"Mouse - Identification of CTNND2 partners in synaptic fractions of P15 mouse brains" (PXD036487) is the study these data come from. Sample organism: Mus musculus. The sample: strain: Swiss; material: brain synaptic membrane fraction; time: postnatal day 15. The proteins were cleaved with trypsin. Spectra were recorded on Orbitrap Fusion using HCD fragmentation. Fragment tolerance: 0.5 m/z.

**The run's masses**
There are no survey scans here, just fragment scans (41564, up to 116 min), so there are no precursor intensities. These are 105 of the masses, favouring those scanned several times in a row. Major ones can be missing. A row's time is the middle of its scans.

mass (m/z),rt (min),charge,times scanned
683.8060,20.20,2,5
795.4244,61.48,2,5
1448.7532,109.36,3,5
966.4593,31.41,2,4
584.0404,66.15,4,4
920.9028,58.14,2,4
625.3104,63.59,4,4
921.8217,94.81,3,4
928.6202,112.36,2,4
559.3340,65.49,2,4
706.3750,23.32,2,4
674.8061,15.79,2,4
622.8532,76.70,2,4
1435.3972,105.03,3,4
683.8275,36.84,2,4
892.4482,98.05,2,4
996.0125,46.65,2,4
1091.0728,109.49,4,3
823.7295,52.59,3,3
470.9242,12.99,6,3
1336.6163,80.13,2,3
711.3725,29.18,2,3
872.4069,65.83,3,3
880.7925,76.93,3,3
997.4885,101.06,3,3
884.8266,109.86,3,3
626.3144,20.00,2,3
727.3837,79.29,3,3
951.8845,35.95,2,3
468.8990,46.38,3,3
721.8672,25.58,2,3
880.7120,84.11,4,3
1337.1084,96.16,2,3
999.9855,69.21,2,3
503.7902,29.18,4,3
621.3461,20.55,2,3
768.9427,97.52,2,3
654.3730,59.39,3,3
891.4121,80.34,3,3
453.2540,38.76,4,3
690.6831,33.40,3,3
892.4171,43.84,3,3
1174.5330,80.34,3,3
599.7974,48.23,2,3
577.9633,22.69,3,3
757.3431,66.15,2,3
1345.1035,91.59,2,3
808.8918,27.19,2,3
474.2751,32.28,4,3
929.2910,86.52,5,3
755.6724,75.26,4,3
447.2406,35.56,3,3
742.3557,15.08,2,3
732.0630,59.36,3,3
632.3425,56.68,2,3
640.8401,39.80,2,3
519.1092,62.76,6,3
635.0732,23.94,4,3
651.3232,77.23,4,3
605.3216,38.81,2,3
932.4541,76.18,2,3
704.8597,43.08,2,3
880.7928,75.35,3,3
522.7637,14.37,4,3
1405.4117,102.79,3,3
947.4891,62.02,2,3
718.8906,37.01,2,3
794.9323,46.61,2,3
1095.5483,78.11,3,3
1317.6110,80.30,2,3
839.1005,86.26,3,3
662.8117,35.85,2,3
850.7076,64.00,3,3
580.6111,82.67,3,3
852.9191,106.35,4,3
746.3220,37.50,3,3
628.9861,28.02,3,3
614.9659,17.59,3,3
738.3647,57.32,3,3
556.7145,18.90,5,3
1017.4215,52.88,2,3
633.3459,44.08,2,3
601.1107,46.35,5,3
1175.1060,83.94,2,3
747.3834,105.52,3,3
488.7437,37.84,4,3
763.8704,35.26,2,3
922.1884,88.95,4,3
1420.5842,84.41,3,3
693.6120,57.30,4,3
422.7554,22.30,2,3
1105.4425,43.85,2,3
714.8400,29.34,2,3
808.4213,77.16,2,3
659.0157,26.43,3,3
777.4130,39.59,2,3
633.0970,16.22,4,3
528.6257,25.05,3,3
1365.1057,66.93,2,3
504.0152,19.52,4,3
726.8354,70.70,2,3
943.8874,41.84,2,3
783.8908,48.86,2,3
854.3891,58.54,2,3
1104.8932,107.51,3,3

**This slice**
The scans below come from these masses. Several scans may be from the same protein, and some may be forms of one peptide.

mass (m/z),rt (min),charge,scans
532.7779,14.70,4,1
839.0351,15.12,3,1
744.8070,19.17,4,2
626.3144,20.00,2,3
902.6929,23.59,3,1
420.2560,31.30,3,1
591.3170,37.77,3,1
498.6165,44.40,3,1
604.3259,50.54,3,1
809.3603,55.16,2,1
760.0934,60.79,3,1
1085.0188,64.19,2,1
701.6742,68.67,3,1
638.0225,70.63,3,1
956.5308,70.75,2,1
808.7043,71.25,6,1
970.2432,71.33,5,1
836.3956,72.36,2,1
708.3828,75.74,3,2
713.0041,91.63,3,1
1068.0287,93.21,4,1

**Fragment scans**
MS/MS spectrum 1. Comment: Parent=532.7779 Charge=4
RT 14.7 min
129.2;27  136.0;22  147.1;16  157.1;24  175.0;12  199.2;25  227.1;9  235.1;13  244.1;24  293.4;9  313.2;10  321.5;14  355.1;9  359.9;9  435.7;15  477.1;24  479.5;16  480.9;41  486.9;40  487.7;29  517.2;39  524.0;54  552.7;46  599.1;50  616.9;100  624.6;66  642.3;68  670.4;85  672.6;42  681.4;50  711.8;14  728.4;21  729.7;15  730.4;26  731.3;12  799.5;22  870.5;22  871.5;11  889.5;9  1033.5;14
Fragment ions:
y1 147.1
y2 244.1
y7 728.4
y8 799.5
y9 870.5
y9++ 435.7
y10 1033.5
y10++ 517.2
y11++ 552.7
y13++ 616.9
y14++ 681.4
y15+++ 486.9
b7 670.4
y1-H2O 129.2
y2-NH3 227.1
y3-H2O 313.2
a7 642.3
y21+++ or y14-H2O++ 672.6
immonium Y 136.0
y9 isotope 871.5
Candidate: LQRGGSAPEGAAYAAPRGSSPK (very high)

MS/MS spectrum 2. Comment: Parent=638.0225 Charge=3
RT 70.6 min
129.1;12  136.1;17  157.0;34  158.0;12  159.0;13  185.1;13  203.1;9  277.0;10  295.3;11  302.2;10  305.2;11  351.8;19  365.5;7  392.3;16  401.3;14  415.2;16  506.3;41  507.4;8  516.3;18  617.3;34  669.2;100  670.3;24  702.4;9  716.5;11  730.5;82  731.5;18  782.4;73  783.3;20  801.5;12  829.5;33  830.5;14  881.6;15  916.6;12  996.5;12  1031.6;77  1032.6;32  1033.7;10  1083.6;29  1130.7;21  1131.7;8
Fragment ions:
y3 305.2
y4 392.3
y5 506.3
y6 669.2
y7 782.4
y8 881.6
y9 996.5
y10 1083.6
b2 185.1
b5 617.3
b6 730.5
b7 829.5
b7++ 415.2
b8 916.6
b9 1031.6
b9++ 516.3
b10 1130.7
y1-H2O 129.1
a7 801.5
immonium Y 136.1
y6 isotope 670.3
b6 isotope 731.5
y7 isotope 783.3
b7 isotope 830.5
b9 isotope 1032.6
b10 isotope 1131.7
Candidate: IARLYLVSDVLYNSSAK (very high)

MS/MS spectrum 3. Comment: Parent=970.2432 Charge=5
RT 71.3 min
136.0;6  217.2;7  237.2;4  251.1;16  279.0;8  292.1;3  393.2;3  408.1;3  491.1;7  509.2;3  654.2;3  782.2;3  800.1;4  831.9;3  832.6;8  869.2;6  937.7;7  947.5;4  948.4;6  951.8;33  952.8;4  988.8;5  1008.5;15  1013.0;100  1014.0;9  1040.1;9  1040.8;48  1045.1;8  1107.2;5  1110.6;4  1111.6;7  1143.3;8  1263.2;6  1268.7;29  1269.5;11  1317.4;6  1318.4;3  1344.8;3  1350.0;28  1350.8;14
Fragment ions:
y15++ 869.2
y16++ 937.7
y32+++ 1268.7
y33+++ 1317.4
b2 279.0
b3 408.1
b4 509.2
b4-H2O 491.1
b5-H2O 654.2
a2 251.1
y34+++ or b33+++ 1350.0
immonium Y 136.0
Candidate: DYETYQPFPNSTRNYDESFFEDQVHHRPPASEYTMHLGLK selected as M+1 (moderate)

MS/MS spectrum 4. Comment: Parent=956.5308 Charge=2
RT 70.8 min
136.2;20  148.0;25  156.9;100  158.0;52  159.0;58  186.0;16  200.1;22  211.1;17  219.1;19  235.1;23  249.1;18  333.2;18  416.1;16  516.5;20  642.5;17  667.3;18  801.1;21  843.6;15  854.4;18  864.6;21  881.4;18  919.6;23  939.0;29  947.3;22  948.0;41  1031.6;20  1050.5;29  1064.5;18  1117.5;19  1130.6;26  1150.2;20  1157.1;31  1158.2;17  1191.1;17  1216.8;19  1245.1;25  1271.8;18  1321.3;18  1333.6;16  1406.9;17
Same neutral mass as scan 2, at another charge and at about the same time. Shared peaks include scan 2's b9, b9++, b10 and y8.
Fragment ions:
y8 881.4
y15++ 864.6
b9 1031.6
b9++ 516.5
b10 1130.6
b12 1406.9
y2-H2O 200.1
a2 156.9
precursor-H2O++ 948.0
immonium Y 136.2
Candidate: IARLYLVSDVLYNSSAK (high)

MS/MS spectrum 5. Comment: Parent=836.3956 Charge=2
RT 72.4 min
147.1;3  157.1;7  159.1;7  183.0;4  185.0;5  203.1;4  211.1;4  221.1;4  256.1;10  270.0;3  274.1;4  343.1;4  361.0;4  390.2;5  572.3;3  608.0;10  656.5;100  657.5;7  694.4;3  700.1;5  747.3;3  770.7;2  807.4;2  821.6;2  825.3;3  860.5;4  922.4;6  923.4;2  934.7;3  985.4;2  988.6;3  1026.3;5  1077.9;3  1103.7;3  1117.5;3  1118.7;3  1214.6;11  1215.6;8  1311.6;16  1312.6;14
Fragment ions:
y1 147.1
y3 390.2
y6 747.3
y7 860.5
y8 988.6
y9 1117.5
y10 1214.6
y10++ 608.0
y11 1311.6
y11++ 656.5
y12++ 700.1
b2 203.1
b3 274.1
b2-H2O 185.0
b3-H2O 256.1
b4-H2O 343.1
immonium W 159.1
y10 isotope 1215.6
y11 isotope 1312.6
Candidate: DSASPPEQLELDGWK (very high)

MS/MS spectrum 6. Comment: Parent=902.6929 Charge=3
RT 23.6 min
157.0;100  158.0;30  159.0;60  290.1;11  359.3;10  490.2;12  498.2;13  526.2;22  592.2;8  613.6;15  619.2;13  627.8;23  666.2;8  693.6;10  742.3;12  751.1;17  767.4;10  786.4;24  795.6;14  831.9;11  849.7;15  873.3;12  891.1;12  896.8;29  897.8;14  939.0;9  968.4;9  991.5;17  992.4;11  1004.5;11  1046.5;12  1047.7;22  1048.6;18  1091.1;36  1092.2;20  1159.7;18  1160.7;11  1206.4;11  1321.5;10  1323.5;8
Fragment ions:
y3 359.3
y4 490.2
y9 991.5
y12 1206.4
y13 1321.5
y15++ 795.6
y21++ 1047.7
y22++ 1091.1
y23++ 1159.7
b3 290.1
b5 526.2
b11 1046.5
b13++ 627.8
b14++ 693.6
b15++ 751.1
b2-H2O or y1-H2O 157.0
b16++ or y15-H2O++ 786.4
precursor-H2O+++ 896.8
y9 isotope 992.4
Candidate: SSDVHSSGSSDAHMDASGPSDSDMPSR (very high)

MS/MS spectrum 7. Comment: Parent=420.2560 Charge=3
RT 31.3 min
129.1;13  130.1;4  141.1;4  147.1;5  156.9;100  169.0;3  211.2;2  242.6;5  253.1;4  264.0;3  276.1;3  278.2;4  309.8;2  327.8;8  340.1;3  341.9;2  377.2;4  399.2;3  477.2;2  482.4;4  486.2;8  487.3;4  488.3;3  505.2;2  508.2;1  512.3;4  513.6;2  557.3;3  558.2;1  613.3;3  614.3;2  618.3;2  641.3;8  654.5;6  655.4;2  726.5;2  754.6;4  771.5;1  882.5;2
Fragment ions:
y1 147.1
y2 278.2
y3 377.2
y4 505.2
y5 618.3
y5++ 309.8
b3 399.2
b4 512.3
b5 641.3
b6 754.6
b7 882.5
y1-H2O 129.1
y8-H2O++ 486.2
Candidate: LREIELKVMK (very high)

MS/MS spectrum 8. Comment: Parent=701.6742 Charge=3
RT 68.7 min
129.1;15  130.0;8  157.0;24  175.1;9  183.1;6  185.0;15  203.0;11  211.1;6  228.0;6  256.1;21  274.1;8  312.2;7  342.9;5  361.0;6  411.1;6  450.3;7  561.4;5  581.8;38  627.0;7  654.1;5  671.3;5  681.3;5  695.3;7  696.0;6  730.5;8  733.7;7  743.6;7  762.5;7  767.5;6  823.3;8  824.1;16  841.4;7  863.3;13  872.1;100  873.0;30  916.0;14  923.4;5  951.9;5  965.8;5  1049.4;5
Compared with scan 5, the neutral mass is about 431.22 Da heavier. Recurring here: that scan's b2 and b3. Moved by the same mass, divided by the ion's charge: that scan's y10++ to 823.3 (y14++ here), y11++ to 872.1 (y15++ here).
Fragment ions:
y4 450.3
y9 1049.4
y14++ 823.3
y15++ 872.1
y15+++ 581.8
b2 203.0
b3 274.1
y1-H2O 129.1
y5-NH3 561.4
b2-H2O 185.0
b3-H2O 256.1
a2 175.1
precursor-H2O+++ 696.0
Candidate: DSASPPEQLELDGWKATMK (high)

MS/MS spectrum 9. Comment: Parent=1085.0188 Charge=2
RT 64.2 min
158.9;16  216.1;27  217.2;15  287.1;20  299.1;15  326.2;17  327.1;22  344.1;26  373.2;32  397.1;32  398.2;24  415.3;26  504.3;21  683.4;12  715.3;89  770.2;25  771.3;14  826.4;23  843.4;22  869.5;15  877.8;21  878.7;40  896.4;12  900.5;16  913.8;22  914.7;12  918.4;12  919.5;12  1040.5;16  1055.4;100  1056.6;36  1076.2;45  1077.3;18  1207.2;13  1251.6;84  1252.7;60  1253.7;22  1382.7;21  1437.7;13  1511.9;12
Fragment ions:
y7 715.3
y8 843.4
y10 1055.4
y12 1251.6
y13 1382.7
y17++ 877.8
y18++ 913.8
b2 216.1
b4 344.1
b5 415.3
b10 918.4
y5-NH3 504.3
y8-NH3 826.4
b4-H2O 326.2
b4-NH3 327.1
b5-H2O 397.1
b9-NH3 770.2
b10-H2O 900.5
b15-NH3 1437.7
precursor-H2O++ 1076.2
b9-NH3 isotope 771.3
y10 isotope 1056.6
y12 isotope 1252.7
Candidate: QSGAAPFGAMPVPDQPPSASEK (high)

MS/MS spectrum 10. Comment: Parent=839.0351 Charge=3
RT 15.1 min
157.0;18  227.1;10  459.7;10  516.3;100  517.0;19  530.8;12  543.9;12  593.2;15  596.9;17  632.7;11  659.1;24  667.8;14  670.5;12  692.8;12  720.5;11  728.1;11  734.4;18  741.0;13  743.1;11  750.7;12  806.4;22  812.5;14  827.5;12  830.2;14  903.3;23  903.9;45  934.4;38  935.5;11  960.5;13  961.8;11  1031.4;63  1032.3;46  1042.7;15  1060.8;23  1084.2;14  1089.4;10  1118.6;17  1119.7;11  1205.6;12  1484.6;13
Fragment ions:
y9 934.4
y10 1031.4
y10++ 516.3
y11 1118.6
y12 1205.6
b14 1484.6
b14++ 743.1
y1-H2O 157.0
y9 isotope 935.5
y10 isotope 1032.3
y11 isotope 1119.7
Candidate: GRSQEYDSGNDTSSPPSTQTSSAR (low)

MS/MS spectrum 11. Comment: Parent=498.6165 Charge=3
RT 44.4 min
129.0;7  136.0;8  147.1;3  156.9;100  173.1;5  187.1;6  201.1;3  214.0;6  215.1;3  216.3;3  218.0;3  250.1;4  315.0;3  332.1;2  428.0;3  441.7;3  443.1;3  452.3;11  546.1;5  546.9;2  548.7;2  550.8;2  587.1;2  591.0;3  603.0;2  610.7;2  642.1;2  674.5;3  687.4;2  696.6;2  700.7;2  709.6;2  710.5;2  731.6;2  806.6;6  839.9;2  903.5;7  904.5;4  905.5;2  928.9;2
Fragment ions:
y1 147.1
y2 218.0
y6 709.6
y7 806.6
y8 903.5
y8++ 452.3
b12++ 674.5
y1-H2O 129.0
y2-NH3 201.1
a2 187.1
immonium Y 136.0
y8 isotope 904.5
Candidate: ITVNYPPYISKAK (very high)

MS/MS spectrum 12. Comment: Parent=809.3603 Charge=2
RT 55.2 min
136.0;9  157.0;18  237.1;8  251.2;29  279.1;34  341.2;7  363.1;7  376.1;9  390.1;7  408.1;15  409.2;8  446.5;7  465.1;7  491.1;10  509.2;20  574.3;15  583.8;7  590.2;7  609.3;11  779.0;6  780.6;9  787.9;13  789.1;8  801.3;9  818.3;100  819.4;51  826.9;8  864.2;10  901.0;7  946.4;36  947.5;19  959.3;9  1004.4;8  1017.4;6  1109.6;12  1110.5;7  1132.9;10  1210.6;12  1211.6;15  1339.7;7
Fragment ions:
y3 363.1
y5 574.3
y7 818.3
y8 946.4
y9 1109.6
y10 1210.6
y11 1339.7
b2 279.1
b3 408.1
b4 509.2
b3-H2O 390.1
b4-H2O 491.1
a2 251.2
immonium Y 136.0
y7 isotope 819.4
y8 isotope 947.5
y9 isotope 1110.5
Candidate: DYETYQPFPNSTR (very high)

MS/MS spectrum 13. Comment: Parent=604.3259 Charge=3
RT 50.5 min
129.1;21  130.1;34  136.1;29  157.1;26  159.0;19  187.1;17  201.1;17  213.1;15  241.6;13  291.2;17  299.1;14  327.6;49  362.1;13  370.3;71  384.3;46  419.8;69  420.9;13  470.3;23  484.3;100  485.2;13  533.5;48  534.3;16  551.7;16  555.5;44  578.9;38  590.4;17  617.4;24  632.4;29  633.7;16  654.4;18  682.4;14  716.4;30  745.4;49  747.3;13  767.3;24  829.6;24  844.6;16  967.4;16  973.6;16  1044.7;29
Fragment ions:
y3 291.2
y6 632.4
y7 745.4
y8 844.6
y9 973.6
y10 1044.7
b4++ 241.6
b5++ 299.1
b6 654.4
b6++ 327.6
b7 767.3
b7++ 384.3
b8++ 419.8
b9 967.4
b9++ 484.3
b11++ 590.4
y1-H2O 129.1
y1-NH3 130.1
y5 or b10++ 533.5
Candidate: SRTHDGLAEVLVLEGSK (very high)

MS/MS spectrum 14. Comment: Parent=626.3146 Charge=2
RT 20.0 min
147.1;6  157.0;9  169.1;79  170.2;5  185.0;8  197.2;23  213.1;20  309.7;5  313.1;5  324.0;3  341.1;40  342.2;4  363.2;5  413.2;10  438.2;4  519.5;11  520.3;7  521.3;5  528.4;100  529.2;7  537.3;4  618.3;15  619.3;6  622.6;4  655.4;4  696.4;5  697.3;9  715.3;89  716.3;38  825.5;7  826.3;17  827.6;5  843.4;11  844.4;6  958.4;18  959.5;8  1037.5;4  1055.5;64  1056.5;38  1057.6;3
Against scan 9, this peptide measures about 917.41 Da lighter. Shared peaks include scan 9's y7, y8 and y10.
Fragment ions:
y1 147.1
y3 363.2
y5 521.3
y6 618.3
y6++ 309.7
y7 715.3
y8 843.4
y9 958.4
y10 1055.5
y10++ 528.4
b2 197.2
b5 537.3
y7-H2O 697.3
y8-H2O 825.5
y8-NH3 826.3
y8-H2O++ 413.2
y10-H2O 1037.5
y10-H2O++ 519.5
a2 169.1
y6 isotope 619.3
y7 isotope 716.3
y8 isotope 844.4
y9 isotope 959.5
y10 isotope 1056.5
Candidate: PVPDQPPSASEK (very high)

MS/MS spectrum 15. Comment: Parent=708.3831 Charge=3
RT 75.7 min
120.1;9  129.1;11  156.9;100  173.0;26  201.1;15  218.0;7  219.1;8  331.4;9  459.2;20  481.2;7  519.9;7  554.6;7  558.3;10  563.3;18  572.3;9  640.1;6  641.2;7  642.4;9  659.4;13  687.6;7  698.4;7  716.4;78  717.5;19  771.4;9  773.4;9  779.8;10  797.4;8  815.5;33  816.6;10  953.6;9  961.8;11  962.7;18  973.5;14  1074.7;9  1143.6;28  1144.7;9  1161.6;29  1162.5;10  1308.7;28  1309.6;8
Fragment ions:
y2 218.0
y3 331.4
y5 459.2
y6 558.3
y7 659.4
y8 716.4
y9 815.5
y19++ 961.8
b2 201.1
b7 771.4
b9 973.5
b11 1161.6
b12 1308.7
b19++ 953.6
y1-H2O 129.1
y8-H2O 698.4
b11-H2O 1143.6
b11-H2O++ 572.3
y7-NH3 or a6 642.4
immonium F 120.1
y8 isotope 717.5
y9 isotope 816.6
b11-H2O isotope 1144.7
b11 isotope 1162.5
b12 isotope 1309.6
Candidate: SLAERLTSDTSFVGTVGALAK (very high)

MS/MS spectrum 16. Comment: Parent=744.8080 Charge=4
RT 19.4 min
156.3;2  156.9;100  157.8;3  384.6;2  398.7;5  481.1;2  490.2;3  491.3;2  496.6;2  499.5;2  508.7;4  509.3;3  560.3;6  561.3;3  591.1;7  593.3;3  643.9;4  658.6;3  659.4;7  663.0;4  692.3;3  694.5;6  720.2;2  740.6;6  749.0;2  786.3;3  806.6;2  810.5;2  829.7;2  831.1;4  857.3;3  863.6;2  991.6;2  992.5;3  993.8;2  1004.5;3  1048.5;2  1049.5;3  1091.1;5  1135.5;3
Against scan 6, this peptide measures about 270.15 Da heavier. Recurring here: that scan's y4 and y22++. Moved by the same mass: that scan's b3 to 560.3 (b5 here).
Fragment ions:
y4 490.2
y6 692.3
y10 1048.5
y11 1135.5
y22++ 1091.1
b5 560.3
b6 659.4
b7++ 398.7
b14++ 694.5
y1-H2O 156.9
b5 isotope 561.3
Candidate: NRSSDVHSSGSSDAHMDASGPSDSDMPSR (high)

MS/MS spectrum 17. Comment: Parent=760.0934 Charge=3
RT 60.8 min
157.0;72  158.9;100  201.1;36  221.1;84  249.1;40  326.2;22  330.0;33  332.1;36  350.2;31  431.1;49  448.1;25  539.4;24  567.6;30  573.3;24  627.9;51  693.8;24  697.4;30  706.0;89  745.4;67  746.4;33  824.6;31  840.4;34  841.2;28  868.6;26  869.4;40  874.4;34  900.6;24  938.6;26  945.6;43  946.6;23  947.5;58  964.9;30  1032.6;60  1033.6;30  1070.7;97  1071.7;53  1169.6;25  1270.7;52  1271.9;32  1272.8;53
Fragment ions:
y4 448.1
y7 745.4
y8 874.4
y9 945.6
y10 1032.6
y11++ 573.3
y14++ 706.0
b3 330.0
b8 868.6
b11++ 567.6
b9-H2O 947.5
b14-H2O++ 693.8
y14-NH3++ or y14-H2O++ 697.4
y7 isotope 746.4
y9 isotope 946.6
y10 isotope 1033.6
Candidate: NSQPVKTLPPAISAEPSITLSK (high)

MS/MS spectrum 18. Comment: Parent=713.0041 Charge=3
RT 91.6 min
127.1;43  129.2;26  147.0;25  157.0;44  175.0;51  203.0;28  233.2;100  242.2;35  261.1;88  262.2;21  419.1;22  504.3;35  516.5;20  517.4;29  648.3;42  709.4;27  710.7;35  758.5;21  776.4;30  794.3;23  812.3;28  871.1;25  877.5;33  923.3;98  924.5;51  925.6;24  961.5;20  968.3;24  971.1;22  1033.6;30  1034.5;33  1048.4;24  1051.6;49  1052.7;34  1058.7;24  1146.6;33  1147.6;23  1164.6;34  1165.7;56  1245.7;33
Fragment ions:
y1 147.0
y10 1146.6
y11 1245.7
y18++ 968.3
y19++ 1033.6
b2 203.0
y1-H2O 129.2
a2 175.0
y13++ or y6-NH3 709.4
y10 isotope 1147.6
Candidate: AMSDDTVTAVCCTLHEVITK (high)

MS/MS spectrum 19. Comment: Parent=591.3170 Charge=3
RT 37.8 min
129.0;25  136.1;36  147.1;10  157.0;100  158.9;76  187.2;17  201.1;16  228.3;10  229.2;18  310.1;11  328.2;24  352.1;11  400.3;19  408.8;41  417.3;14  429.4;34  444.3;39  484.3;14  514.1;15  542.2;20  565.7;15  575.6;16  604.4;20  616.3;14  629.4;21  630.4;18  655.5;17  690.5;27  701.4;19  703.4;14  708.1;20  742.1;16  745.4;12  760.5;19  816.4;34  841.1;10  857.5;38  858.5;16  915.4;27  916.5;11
Fragment ions:
y1 147.1
y4 417.3
y6 629.4
y7 760.5
y8 857.5
y8++ 429.4
b6 701.4
b7 816.4
b7++ 408.8
b8 915.4
a2 228.3
y8 isotope 858.5
b8 isotope 916.5
Candidate: RVKDSDDVPMVLVGNK (very high)

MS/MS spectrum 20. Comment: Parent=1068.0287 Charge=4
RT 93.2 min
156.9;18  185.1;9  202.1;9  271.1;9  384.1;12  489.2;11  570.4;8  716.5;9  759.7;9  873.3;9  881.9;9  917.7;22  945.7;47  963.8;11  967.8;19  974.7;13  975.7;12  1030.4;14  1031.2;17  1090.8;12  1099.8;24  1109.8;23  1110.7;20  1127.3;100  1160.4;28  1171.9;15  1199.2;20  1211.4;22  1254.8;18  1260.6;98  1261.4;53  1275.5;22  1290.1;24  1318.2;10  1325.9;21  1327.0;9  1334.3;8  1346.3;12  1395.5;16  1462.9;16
Fragment ions:
y14++ 881.9
y15++ 917.7
y19++ 1109.8
y20++ 1160.4
y22++ 1275.5
y23++ 1325.9
y30+++ 1099.8
y35+++ 1260.6
b2 202.1
b5 489.2
b28++ 1346.3
y31-H2O+++ 1127.3
b2-NH3 185.1
b3-H2O 271.1
b4-H2O 384.1
Candidate: NSSLSPGLNTSNGDGSETETTSAILASVKEQELQFERLTR selected as M+2 (low) / NSSLSPGLNTSN[Deamidated]GDGSETETTSAILASVKEQELQFERLTR selected as M+1 (very low) / NSSLSPGLNTSNGDGSETETTSAILASVKEQ[Deamidated]ELQFERLTR selected as M+1 (very low) / NSSLSPGLNTSNGDGSETETTSAILASVKEQELQ[Deamidated]FERLTR selected as M+1 (very low)
The extra dalton could be deamidation or an isotope peak.

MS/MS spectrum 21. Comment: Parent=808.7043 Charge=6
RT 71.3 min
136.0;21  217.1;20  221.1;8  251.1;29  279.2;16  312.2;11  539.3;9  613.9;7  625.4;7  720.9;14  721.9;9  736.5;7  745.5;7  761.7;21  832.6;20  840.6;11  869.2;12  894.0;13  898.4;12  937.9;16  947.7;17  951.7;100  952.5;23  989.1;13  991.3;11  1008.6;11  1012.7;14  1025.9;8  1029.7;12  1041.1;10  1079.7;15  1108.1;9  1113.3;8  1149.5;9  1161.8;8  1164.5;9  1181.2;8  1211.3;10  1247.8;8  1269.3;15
Fragment ions:
y11++ 625.4
y15++ 869.2
b2 279.2
a2 251.1
immonium Y 136.0
Candidate: DYETYQPFPNSTRNYDESFFEDQVHHRPPASEYTMHLGLK selected as M+1 (low)

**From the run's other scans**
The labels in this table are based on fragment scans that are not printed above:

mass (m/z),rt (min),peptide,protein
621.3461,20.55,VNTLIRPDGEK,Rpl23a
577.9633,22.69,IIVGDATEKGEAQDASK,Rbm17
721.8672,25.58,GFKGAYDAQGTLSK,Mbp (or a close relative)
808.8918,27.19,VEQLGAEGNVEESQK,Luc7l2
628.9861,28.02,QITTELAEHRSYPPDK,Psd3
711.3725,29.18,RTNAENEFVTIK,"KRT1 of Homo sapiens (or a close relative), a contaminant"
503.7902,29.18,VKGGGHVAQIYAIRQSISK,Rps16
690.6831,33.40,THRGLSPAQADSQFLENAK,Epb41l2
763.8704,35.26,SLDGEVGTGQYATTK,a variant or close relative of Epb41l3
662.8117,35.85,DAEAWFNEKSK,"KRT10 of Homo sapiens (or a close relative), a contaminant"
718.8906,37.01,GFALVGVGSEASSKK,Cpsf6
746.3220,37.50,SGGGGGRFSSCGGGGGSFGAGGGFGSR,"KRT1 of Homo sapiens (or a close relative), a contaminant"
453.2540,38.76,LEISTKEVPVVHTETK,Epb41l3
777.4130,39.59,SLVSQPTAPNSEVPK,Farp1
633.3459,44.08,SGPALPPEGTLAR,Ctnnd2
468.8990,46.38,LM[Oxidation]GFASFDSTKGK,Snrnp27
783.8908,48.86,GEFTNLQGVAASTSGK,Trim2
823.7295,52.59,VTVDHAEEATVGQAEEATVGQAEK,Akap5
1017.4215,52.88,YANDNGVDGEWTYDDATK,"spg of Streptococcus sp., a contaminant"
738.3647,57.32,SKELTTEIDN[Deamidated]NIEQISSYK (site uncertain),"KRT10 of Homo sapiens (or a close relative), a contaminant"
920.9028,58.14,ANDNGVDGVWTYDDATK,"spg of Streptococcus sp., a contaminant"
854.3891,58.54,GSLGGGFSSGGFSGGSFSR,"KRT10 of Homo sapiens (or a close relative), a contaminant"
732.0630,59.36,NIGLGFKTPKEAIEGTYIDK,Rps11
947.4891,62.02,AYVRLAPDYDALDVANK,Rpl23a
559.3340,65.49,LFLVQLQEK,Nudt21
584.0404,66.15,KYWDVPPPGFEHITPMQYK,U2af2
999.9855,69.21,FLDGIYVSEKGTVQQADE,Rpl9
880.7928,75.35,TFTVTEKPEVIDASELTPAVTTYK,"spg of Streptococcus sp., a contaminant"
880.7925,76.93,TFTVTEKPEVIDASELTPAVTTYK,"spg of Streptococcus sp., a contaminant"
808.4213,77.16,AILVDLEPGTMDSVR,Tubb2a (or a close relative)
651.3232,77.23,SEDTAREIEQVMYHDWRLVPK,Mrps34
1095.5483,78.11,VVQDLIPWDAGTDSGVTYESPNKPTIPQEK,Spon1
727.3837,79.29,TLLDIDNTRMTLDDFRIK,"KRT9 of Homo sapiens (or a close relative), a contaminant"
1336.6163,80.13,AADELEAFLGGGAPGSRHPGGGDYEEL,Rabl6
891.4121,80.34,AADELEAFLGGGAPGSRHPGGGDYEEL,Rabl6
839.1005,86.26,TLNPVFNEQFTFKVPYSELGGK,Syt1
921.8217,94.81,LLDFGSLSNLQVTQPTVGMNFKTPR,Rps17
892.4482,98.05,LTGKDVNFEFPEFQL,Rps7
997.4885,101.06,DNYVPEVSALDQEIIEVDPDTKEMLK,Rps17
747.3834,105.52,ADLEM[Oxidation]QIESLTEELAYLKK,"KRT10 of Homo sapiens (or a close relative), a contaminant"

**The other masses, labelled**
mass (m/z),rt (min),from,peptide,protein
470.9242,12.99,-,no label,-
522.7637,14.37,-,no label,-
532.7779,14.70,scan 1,LQRGGSAPEGAAYAAPRGSSPK,Ctnnd2
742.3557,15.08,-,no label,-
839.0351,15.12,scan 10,GRSQEYDSGNDTSSPPSTQTSSAR (uncertain),"Srrm4, if the peptide is right"
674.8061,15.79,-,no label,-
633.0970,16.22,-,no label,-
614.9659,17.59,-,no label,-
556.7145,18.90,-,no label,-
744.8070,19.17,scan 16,NRSSDVHSSGSSDAHMDASGPSDSDMPSR,U2surp
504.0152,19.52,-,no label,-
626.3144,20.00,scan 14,PVPDQPPSASEK,Ctnnd2
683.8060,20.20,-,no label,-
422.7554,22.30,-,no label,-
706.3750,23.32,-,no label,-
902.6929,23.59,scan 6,SSDVHSSGSSDAHMDASGPSDSDMPSR,U2surp
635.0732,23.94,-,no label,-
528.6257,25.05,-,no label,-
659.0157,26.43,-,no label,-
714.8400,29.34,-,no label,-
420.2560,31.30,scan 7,LREIELKVMK,U2surp
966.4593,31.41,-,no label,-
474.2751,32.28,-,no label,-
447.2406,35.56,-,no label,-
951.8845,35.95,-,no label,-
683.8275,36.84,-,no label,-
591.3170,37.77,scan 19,RVKDSDDVPMVLVGNK,Hras (or a close relative)
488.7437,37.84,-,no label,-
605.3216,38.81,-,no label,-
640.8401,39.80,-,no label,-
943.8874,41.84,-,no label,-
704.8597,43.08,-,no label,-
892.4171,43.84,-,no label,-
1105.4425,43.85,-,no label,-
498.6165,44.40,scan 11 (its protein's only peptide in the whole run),ITVNYPPYISKAK,Opcml (rests on one peptide)
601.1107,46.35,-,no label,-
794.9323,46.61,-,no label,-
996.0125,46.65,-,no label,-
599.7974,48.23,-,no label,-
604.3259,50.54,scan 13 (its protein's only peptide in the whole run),SRTHDGLAEVLVLEGSK,Amer2 (rests on one peptide)
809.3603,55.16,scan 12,DYETYQPFPNSTR,Ctnnd2
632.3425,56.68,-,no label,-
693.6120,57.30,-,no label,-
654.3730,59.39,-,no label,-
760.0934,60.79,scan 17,NSQPVKTLPPAISAEPSITLSK,Mtdh
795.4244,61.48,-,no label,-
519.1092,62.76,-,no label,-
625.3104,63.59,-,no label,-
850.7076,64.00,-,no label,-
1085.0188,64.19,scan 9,QSGAAPFGAMPVPDQPPSASEK,Ctnnd2
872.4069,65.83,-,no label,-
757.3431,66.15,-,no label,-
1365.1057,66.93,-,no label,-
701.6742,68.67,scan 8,DSASPPEQLELDGWKATMK,Trmt10c
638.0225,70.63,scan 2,IARLYLVSDVLYNSSAK,U2surp
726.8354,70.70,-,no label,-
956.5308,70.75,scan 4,IARLYLVSDVLYNSSAK,U2surp
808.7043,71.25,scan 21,DYETYQPFPNSTRNYDESFFEDQVHHRPPASEYTMHLGLK selected as M+1 (uncertain),"Ctnnd2, if the peptide is right"
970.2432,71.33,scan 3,DYETYQPFPNSTRNYDESFFEDQVHHRPPASEYTMHLGLK selected as M+1 (uncertain),"Ctnnd2, if the peptide is right"
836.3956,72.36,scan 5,DSASPPEQLELDGWK,Trmt10c
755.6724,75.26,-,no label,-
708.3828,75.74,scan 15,SLAERLTSDTSFVGTVGALAK,Tspyl5
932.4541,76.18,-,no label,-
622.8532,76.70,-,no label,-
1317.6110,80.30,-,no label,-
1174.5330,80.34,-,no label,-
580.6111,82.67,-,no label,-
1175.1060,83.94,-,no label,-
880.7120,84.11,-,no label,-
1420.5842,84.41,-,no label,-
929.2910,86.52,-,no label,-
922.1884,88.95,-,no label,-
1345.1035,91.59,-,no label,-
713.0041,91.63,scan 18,AMSDDTVTAVCCTLHEVITK,Ctnnd2
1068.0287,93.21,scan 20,NSSLSPGLNTSNGDGSETETTSAILASVKEQELQFERLTR selected as M+2 (uncertain),Ctnnd2
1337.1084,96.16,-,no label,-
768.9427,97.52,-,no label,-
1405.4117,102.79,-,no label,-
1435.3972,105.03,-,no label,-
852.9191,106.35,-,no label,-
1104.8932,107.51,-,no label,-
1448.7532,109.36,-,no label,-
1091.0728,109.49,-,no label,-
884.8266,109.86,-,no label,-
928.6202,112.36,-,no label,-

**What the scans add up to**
- Scans 1, 9, 12, 14, 18 and 20: 6 peptides of Catenin delta-2 (Ctnnd2, O35927). These scans cover residues 6-67, 277-298, 976-995 and 1175-1187 of its 1247 residues. Scans 3 and 21 may belong here too.
- Scans 2, 4, 6, 7 and 16: 4 peptides of U2 snRNP-associated SURP motif-containing protein (U2surp, Q6NV83). These scans cover residues 16-44, 592-608 and 844-853 of its 1029 residues.
- Scans 5 and 8: 2 peptides of tRNA methyltransferase 10 homolog C (Trmt10c, Q3UFY8). These scans cover residues 49-67 of its 414 residues.